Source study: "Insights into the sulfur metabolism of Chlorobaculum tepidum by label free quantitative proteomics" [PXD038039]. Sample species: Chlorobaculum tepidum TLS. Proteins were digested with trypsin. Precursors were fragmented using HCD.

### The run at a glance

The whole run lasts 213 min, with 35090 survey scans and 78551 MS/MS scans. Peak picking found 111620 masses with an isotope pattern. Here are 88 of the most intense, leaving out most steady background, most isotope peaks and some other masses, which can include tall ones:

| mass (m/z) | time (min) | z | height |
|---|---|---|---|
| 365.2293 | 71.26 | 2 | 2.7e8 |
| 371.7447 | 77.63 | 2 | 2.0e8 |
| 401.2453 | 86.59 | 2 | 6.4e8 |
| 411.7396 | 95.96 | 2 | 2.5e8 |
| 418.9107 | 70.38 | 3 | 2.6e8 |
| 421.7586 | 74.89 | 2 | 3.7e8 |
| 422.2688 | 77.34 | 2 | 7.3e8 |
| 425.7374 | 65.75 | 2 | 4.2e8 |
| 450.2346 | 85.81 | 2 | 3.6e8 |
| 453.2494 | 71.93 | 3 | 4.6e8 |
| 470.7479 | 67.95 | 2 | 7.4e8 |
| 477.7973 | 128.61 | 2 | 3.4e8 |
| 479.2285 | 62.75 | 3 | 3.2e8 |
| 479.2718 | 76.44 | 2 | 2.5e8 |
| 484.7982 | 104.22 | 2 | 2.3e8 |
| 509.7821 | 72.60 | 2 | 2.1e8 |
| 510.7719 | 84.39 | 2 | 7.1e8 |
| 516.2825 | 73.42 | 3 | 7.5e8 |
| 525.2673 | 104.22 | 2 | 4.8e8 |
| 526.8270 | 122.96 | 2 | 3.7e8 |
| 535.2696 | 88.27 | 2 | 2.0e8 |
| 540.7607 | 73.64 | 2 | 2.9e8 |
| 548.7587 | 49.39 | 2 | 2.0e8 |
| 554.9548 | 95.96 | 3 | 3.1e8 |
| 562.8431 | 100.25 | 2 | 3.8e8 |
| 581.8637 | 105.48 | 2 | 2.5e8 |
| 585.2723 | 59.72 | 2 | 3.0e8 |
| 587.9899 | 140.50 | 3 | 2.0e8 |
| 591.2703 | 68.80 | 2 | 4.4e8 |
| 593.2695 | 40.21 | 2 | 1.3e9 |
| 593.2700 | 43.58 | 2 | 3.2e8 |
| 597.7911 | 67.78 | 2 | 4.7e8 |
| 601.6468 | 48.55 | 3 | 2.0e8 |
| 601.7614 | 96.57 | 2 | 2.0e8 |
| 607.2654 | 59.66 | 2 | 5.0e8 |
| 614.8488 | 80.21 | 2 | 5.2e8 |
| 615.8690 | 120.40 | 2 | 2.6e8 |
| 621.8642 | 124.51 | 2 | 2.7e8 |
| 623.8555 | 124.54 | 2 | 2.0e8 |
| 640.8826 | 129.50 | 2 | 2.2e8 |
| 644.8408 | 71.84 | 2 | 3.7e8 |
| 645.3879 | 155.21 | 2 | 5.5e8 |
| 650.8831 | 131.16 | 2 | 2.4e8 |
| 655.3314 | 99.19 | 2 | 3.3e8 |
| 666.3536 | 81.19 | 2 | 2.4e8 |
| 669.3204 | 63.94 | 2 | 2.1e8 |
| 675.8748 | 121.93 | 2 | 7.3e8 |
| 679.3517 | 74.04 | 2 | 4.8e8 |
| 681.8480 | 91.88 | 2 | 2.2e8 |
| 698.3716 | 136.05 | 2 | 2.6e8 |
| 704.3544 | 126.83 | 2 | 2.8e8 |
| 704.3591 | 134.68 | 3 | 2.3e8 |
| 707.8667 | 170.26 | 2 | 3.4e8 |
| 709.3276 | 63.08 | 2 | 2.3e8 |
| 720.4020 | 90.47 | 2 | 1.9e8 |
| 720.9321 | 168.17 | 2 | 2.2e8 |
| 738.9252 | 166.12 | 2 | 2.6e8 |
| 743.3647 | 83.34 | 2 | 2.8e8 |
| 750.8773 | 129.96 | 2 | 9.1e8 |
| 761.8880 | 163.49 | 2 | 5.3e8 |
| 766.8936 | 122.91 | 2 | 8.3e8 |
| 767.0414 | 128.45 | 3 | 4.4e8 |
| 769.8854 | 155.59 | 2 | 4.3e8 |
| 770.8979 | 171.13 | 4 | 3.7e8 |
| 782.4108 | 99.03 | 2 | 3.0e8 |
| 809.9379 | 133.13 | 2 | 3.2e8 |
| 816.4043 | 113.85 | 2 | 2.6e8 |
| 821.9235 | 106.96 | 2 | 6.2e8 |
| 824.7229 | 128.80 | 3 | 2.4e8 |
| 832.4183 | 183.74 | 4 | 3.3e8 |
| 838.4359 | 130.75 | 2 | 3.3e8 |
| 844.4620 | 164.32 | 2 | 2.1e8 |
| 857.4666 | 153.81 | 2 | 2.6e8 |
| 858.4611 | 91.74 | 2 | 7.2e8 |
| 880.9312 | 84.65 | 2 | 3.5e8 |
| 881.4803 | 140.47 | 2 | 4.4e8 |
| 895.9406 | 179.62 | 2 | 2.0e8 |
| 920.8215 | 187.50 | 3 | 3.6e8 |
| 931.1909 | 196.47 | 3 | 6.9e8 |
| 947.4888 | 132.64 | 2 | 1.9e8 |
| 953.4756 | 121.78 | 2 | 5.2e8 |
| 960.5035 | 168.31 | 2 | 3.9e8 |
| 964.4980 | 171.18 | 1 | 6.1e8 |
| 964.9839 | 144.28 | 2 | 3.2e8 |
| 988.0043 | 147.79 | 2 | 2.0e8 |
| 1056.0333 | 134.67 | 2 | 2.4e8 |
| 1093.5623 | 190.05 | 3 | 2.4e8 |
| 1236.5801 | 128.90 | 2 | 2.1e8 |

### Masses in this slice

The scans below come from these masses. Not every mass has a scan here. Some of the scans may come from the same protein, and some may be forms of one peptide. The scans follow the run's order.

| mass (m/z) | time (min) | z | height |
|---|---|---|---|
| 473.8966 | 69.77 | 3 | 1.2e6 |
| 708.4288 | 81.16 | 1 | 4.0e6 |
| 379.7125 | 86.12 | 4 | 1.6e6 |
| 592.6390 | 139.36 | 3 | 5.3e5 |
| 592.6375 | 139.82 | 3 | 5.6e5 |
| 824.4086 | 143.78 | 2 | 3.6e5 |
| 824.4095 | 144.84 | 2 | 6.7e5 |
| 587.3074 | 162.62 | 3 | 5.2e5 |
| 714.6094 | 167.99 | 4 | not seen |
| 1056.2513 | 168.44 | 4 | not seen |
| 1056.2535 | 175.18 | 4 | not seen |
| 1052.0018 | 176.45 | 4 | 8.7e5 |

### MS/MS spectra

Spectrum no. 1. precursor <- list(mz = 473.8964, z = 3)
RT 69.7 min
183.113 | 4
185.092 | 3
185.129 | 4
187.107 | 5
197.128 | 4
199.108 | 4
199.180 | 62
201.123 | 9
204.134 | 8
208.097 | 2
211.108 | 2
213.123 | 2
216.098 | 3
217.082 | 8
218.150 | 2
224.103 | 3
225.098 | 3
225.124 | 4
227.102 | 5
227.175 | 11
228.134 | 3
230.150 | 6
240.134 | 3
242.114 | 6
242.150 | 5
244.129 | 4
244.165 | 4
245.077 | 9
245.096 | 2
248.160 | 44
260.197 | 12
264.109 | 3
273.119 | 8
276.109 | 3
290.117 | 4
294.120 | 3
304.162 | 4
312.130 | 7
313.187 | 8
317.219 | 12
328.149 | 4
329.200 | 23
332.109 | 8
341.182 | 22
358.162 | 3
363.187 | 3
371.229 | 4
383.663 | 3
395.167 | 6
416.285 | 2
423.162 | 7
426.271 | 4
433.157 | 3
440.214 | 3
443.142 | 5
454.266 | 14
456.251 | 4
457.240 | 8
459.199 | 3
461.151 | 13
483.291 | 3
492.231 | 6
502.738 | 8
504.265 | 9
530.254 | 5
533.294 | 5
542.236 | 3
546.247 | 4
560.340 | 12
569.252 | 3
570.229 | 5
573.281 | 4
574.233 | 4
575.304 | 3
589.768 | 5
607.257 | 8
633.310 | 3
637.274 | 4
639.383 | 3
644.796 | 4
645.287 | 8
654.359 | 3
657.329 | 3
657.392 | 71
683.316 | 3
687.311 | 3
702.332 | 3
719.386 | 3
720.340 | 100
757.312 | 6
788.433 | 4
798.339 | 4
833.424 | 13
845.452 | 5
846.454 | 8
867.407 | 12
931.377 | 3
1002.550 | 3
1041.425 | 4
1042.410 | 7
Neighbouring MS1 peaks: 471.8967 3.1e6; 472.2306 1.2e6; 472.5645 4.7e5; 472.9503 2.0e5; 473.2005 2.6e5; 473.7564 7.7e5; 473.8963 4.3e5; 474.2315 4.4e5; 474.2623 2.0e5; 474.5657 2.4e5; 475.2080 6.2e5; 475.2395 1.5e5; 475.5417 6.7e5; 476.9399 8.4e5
Ranked matches:
  LQSSHFLDEDTK [99%]
Fragment ions:
b2-NH3: 225.12
y2-H2O: 230.15
b2: 242.15
y2: 248.16
int. SSH-H2O: 294.12
int. SSH: 312.13
int. LDE: 358.16
y3: 363.19
int. SSHF: 459.20
int. DEDT: 461.15
y4: 492.23
y8++: 502.74
y10++: 589.77
y5: 607.26
y11-H2O++: 644.80
y11-NH3++: 645.29
b6-NH3: 683.32
y6-H2O: 702.33
y6: 720.34
y7: 867.41

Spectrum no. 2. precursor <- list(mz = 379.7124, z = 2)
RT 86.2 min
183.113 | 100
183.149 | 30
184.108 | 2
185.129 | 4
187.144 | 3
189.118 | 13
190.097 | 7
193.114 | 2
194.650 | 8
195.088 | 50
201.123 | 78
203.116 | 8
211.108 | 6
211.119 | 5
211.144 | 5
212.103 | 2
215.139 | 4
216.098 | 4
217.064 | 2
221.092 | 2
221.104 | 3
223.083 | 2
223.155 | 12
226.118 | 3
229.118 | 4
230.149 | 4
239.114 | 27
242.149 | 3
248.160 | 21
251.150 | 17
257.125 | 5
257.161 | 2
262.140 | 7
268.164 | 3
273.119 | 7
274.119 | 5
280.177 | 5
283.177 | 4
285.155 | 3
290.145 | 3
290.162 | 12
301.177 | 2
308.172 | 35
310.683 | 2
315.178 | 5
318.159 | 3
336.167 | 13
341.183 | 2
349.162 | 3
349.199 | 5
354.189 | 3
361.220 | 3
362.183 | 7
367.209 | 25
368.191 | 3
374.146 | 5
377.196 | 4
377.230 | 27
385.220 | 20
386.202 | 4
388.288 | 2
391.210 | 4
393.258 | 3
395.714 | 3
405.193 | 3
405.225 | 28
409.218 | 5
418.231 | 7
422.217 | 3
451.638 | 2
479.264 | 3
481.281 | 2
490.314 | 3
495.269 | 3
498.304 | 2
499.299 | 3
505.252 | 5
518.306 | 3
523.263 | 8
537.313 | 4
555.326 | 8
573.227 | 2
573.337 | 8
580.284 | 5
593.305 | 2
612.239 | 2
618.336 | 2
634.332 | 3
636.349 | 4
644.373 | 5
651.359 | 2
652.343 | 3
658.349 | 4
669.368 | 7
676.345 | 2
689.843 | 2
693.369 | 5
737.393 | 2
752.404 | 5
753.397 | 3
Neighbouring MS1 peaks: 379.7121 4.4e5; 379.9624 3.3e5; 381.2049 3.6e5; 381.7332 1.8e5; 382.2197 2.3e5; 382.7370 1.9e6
Ranked matches: unidentified

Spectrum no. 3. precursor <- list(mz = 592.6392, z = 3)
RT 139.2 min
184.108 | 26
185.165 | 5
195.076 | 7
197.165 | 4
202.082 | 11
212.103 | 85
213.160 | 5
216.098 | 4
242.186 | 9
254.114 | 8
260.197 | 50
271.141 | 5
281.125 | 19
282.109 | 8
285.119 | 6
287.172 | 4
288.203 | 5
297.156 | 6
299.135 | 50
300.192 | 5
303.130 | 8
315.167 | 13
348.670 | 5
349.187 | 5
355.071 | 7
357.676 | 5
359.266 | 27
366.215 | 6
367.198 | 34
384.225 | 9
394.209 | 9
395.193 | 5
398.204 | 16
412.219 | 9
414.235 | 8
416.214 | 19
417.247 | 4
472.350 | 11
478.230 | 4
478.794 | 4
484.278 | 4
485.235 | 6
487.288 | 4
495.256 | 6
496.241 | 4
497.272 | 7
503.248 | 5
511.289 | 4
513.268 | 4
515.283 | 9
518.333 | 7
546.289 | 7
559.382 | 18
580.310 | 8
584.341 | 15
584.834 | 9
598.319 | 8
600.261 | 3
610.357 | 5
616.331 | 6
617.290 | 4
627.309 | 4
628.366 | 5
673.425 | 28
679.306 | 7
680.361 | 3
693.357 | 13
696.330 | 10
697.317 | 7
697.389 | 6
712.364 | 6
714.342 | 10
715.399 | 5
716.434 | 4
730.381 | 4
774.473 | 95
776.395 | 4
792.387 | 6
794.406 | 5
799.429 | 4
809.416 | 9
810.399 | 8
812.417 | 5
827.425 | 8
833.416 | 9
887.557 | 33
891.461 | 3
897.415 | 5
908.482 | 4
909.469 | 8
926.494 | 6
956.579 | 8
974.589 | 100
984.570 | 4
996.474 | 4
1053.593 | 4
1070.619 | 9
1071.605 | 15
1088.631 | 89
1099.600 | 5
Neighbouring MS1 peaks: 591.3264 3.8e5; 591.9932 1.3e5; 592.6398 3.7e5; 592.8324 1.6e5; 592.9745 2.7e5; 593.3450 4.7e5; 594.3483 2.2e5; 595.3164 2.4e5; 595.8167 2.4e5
Ranked matches:
  KIYLPTYGM(ox)FEELR [90%]
Fragment ions:
b2: 242.19
y2: 288.20
y3: 417.25
b4: 518.33
y4: 546.29
y5: 693.36
b6: 716.43
y6-CH4SO: 776.40
y7-CH4SO: 833.42
y7: 897.42
y8-CH4SO: 996.47

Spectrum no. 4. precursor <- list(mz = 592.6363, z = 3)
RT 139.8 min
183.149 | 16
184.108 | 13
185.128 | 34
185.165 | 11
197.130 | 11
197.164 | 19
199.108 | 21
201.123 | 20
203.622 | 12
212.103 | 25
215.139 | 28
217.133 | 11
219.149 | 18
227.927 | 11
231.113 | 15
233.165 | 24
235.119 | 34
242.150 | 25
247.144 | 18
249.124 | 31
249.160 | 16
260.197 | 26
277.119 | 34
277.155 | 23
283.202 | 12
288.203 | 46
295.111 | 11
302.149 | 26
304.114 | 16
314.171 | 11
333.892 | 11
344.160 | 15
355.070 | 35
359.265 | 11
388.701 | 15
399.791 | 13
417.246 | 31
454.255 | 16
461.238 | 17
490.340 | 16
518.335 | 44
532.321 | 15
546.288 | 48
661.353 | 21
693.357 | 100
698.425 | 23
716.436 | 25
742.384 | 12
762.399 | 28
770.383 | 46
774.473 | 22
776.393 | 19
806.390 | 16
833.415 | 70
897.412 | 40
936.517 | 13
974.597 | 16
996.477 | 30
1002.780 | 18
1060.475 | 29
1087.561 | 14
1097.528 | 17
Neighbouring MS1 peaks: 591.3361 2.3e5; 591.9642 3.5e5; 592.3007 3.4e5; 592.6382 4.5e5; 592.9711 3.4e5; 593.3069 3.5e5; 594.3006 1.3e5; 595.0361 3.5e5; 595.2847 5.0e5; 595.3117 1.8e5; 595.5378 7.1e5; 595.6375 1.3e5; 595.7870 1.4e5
The same precursor as scan 3. Recurring here: scan 3's b4, b6, y2, y3, y4, y5 and y7.
Ranked matches:
  KIYLPTYGM(ox)FEELR [90%]
Fragment ions:
y2: 288.20
y3: 417.25
a4: 490.34
b4: 518.34
y4: 546.29
y5: 693.36
b6-H2O: 698.43
b6: 716.44
y6-CH4SO: 776.39
y7-CH4SO: 833.42
y7: 897.41
b8: 936.52
y8-CH4SO: 996.48
y8: 1060.48
y9-CH4SO: 1097.53

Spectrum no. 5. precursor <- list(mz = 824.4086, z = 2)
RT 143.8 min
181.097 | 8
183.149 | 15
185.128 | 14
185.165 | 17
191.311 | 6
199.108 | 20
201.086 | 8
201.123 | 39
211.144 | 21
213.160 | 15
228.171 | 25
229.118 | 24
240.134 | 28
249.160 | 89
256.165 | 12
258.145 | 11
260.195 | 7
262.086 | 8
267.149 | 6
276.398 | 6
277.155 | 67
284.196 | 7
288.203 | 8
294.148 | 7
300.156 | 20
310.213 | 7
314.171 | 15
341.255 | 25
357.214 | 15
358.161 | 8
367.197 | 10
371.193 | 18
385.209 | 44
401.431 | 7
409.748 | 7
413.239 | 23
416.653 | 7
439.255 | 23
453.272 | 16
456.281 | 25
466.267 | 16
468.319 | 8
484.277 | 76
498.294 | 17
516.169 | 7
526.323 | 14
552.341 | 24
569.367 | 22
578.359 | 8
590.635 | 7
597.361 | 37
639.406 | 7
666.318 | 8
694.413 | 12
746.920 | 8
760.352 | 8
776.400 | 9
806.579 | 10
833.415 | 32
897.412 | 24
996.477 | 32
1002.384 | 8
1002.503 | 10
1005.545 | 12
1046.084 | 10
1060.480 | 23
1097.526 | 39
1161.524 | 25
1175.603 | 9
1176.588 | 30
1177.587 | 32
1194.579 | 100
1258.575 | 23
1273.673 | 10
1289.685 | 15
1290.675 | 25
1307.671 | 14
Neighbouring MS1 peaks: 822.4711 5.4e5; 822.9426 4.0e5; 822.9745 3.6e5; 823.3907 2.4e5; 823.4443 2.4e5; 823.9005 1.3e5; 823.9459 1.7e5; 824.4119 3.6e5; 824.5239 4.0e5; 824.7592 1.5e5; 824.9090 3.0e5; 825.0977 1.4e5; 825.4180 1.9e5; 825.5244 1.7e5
Against scan 4, this peptide measures about 128.08 Da lighter. Recurring here: that scan's y2, y7 and y8.
Ranked matches:
  IYLPTYGM(ox)FEELR [99%]
Fragment ions:
a2: 249.16
b2: 277.16
y2: 288.20
y7-CH4SO: 833.42
y7: 897.41
y8-CH4SO: 996.48
y8: 1060.48
y9-CH4SO: 1097.53
y9: 1161.52
y10-CH4SO: 1194.58
y10: 1258.58
y11-CH4SO: 1307.67

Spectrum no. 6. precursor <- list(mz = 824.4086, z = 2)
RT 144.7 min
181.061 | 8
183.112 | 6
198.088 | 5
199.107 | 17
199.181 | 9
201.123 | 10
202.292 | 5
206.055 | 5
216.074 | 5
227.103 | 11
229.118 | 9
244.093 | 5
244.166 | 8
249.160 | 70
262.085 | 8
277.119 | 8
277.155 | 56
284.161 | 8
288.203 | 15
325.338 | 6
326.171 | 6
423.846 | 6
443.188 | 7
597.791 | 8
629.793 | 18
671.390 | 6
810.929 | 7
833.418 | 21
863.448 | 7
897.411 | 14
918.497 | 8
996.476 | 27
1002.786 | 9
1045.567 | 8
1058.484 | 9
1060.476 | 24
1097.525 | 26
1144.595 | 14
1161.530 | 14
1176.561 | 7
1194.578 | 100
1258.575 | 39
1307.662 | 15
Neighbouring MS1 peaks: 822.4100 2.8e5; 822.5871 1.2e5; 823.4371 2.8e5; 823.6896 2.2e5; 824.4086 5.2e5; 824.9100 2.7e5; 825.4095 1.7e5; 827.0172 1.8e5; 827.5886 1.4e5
Same precursor as scan 5. The peaks in common include scan 5's b2, y2, y7, y8, y9 and y10.
Ranked matches:
  IYLPTYGM(ox)FEELR [99%]
Fragment ions:
a2: 249.16
b2: 277.16
y2: 288.20
y10-CH4SO++: 597.79
y10++: 629.79
y7-CH4SO: 833.42
y7: 897.41
y8-CH4SO: 996.48
y8: 1060.48
y9-CH4SO: 1097.53
y9: 1161.53
y10-CH4SO: 1194.58
y10: 1258.58
y11-CH4SO: 1307.66

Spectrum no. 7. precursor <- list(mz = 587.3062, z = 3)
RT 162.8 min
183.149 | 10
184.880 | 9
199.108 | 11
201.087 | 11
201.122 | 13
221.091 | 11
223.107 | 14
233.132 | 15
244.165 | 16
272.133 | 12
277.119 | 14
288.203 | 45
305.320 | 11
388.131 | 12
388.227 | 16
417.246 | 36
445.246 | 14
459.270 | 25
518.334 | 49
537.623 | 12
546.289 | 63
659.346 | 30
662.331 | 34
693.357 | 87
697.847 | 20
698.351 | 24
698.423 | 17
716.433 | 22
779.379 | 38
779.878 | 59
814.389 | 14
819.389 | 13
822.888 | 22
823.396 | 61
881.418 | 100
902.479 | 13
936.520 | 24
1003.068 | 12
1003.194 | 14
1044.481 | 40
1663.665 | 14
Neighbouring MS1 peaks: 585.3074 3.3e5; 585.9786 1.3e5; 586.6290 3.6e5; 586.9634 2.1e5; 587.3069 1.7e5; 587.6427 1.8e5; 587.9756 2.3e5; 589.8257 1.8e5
Relative to scan 4, the neutral mass is about 15.99 Da lighter. Recurring here: that scan's b4, b6, b8, y2, y3, y4 and y5. Moved by the same mass: scan 4's y7 to 881.42, y8 to 1044.48.
Ranked matches:
  KIYLPTYGMFEELR [99%]
Fragment ions:
int. PT: 199.11
int. YG: 221.09
int. FE: 277.12
y2: 288.20
b3-NH3: 388.23
y3: 417.25
b4: 518.33
y4: 546.29
y5: 693.36
b6-H2O: 698.42
b6: 716.43
y7: 881.42
b8: 936.52
y8: 1044.48

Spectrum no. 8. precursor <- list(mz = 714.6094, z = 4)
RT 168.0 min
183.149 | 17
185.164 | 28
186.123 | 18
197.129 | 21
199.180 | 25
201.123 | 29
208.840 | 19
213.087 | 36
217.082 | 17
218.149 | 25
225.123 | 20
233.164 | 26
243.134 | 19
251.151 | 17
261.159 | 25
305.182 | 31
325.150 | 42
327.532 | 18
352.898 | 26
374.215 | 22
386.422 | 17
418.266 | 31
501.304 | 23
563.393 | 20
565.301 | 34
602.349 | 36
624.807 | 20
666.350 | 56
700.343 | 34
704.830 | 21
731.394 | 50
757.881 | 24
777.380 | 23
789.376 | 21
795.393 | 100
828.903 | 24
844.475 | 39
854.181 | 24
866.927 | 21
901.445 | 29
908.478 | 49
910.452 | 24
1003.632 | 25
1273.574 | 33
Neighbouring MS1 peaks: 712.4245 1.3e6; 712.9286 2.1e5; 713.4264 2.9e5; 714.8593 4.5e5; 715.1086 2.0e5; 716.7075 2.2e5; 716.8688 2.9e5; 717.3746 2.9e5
Ranked matches:
  LQSSHFLDEDTKLFASQLETM(ox)LSAK [99%]
Fragment ions:
y2-NH3: 201.12
int. DT: 217.08
y2: 218.15
b2-NH3: 225.12
int. FL-CO: 233.16
int. LE: 243.13
int. FL: 261.16
y3: 305.18
y4: 418.27
y5-CH4SO: 501.30
y5: 565.30
y6-CH4SO: 602.35
y6: 666.35
b6: 700.34
y7-CH4SO: 731.39
b13++: 757.88
y7-H2O: 777.38
y7: 795.39
y8-CH4SO: 844.48
b15++: 866.93
b16-H2O++: 901.45
y8: 908.48
b16++: 910.45
b11: 1273.57

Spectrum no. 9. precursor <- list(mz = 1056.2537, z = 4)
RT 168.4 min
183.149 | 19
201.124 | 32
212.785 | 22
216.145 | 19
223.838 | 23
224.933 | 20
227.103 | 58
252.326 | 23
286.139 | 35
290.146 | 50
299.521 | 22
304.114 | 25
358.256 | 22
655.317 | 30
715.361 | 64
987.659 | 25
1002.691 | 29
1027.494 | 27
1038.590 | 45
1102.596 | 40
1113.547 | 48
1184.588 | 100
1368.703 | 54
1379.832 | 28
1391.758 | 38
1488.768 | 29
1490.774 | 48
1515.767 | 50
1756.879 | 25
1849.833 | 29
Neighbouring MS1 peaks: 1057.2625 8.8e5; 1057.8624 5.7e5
Ranked matches:
  AIETAIRDGADAIAFPELSLTGYNVQDAAQDM(ox)AMHIDDR via the M+1 peak [40%]
  AIETAIRDGADAIAFPELSLTGYNVQDAAQDMAM(ox)HIDDR via the M+1 peak [20%]
The fragments leave the site open.
Fragment ions (top candidate):
y2: 290.15
y5: 655.32
b11: 1113.55
b12: 1184.59
b14: 1368.70
b15: 1515.77

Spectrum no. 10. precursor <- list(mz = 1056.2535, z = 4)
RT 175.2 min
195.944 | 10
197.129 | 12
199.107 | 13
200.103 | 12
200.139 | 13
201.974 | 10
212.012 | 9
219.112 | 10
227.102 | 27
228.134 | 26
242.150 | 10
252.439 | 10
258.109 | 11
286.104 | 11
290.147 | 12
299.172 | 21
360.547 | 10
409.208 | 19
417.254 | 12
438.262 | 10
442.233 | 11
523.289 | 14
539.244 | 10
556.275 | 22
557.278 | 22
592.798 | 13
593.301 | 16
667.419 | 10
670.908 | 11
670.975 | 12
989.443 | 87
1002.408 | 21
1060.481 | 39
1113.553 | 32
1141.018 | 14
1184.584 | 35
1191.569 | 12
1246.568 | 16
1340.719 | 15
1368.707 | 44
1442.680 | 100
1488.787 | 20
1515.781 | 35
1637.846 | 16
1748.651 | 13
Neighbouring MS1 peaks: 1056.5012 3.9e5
Ranked matches:
  AIETAIRDGADAIAFPELSLTGYNVQDAAQDM(ox)AMHIDDR via the M+1 peak [30%]
  AIETAIRDGADAIAFPELSLTGYNVQDAAQDMAM(ox)HIDDR via the M+1 peak [25%]
The fragments leave the site open.
Fragment ions (top candidate):
y5+++: 219.11
int. ADA: 258.11
y2: 290.15
b11++: 557.28
b12++: 592.80
b12++ isotope: 593.30
b11: 1113.55
b12: 1184.58
a14: 1340.72
b14: 1368.71
b15: 1515.78

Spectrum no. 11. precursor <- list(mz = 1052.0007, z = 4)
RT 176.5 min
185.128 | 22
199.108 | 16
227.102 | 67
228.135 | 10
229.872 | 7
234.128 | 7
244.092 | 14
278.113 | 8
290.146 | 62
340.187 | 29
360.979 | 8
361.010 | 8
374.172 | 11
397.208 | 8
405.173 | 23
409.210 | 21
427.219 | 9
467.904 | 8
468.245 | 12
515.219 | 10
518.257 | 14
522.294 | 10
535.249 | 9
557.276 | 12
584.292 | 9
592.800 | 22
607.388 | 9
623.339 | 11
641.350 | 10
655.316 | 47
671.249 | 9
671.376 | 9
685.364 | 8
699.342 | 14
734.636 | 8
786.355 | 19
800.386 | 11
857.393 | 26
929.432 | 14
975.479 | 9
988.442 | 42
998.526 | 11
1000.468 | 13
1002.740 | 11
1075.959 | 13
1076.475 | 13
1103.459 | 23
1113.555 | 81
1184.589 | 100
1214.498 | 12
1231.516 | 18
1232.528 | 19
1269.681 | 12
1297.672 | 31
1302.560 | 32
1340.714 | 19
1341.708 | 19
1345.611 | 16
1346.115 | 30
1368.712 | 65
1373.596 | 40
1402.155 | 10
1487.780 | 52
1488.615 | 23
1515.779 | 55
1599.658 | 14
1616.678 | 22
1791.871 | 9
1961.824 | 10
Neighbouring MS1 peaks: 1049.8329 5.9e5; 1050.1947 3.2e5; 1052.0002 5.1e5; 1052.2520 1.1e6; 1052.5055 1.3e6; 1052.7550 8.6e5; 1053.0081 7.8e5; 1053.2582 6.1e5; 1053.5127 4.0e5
Ranked matches:
  AIETAIRDGADAIAFPELSLTGYNVQDAAQDMAMHIDDR [99%]
Fragment ions:
b2: 185.13
int. PE-CO: 199.11
int. PE: 227.10
int. VQ: 228.14
int. QD: 244.09
int. YN: 278.11
y2: 290.15
int. PEL: 340.19
int. FPE: 374.17
b4-H2O: 397.21
y3: 405.17
b8-NH3++: 427.22
b5-H2O: 468.25
y4: 518.26
b11++: 557.28
b12++: 592.80
int. PELSLT: 641.35
y5: 655.32
y6: 786.36
y7: 857.39
y8: 988.44
b10: 998.53
y19++: 1075.96
y9: 1103.46
b11: 1113.56
b12: 1184.59
y10-NH3: 1214.50
y10: 1231.52
y10 isotope: 1232.53
a13: 1269.68
b13: 1297.67
y11: 1302.56
a14: 1340.71
a14 isotope: 1341.71
y24++: 1345.61
y24++ isotope: 1346.12
b14: 1368.71
y12: 1373.60
a15: 1487.78
y13: 1488.62
b15: 1515.78
y14-NH3: 1599.66
y14: 1616.68

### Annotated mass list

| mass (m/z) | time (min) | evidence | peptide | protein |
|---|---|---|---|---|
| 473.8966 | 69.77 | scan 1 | LQSSHFLDEDTK | Carbon-nitrogen hydrolase family protein (Q8KCC8) |
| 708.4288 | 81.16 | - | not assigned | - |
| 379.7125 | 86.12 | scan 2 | not assigned | - |
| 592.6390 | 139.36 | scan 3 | KIYLPTYGM(ox)FEELR | Carbon-nitrogen hydrolase family protein (Q8KCC8) |
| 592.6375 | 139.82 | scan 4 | KIYLPTYGM(ox)FEELR | Carbon-nitrogen hydrolase family protein (Q8KCC8) |
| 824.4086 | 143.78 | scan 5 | IYLPTYGM(ox)FEELR | Carbon-nitrogen hydrolase family protein (Q8KCC8) |
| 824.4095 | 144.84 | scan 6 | IYLPTYGM(ox)FEELR | Carbon-nitrogen hydrolase family protein (Q8KCC8) |
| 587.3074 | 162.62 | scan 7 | KIYLPTYGMFEELR | Carbon-nitrogen hydrolase family protein (Q8KCC8) |
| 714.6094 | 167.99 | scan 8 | LQSSHFLDEDTKLFASQLETM(ox)LSAK | Carbon-nitrogen hydrolase family protein (Q8KCC8) |
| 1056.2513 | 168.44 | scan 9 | AIETAIRDGADAIAFPELSLTGYNVQDAAQDM(ox)AMHIDDR via the M+1 peak (only a guess) | Carbon-nitrogen hydrolase family protein (Q8KCC8), if the peptide is right |
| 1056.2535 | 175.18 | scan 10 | AIETAIRDGADAIAFPELSLTGYNVQDAAQDM(ox)AMHIDDR via the M+1 peak (only a guess) | Carbon-nitrogen hydrolase family protein (Q8KCC8), if the peptide is right |
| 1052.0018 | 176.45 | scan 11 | AIETAIRDGADAIAFPELSLTGYNVQDAAQDMAMHIDDR | Carbon-nitrogen hydrolase family protein (Q8KCC8) |

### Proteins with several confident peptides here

- Scans 1, 3, 4, 5, 6, 7, 8 and 11: 5 peptides of Carbon-nitrogen hydrolase family protein (CT1494, Q8KCC8). These scans cover residues 28-66, 111-124 and 259-283 of its 286 residues. Scans 9 and 10 may belong here too.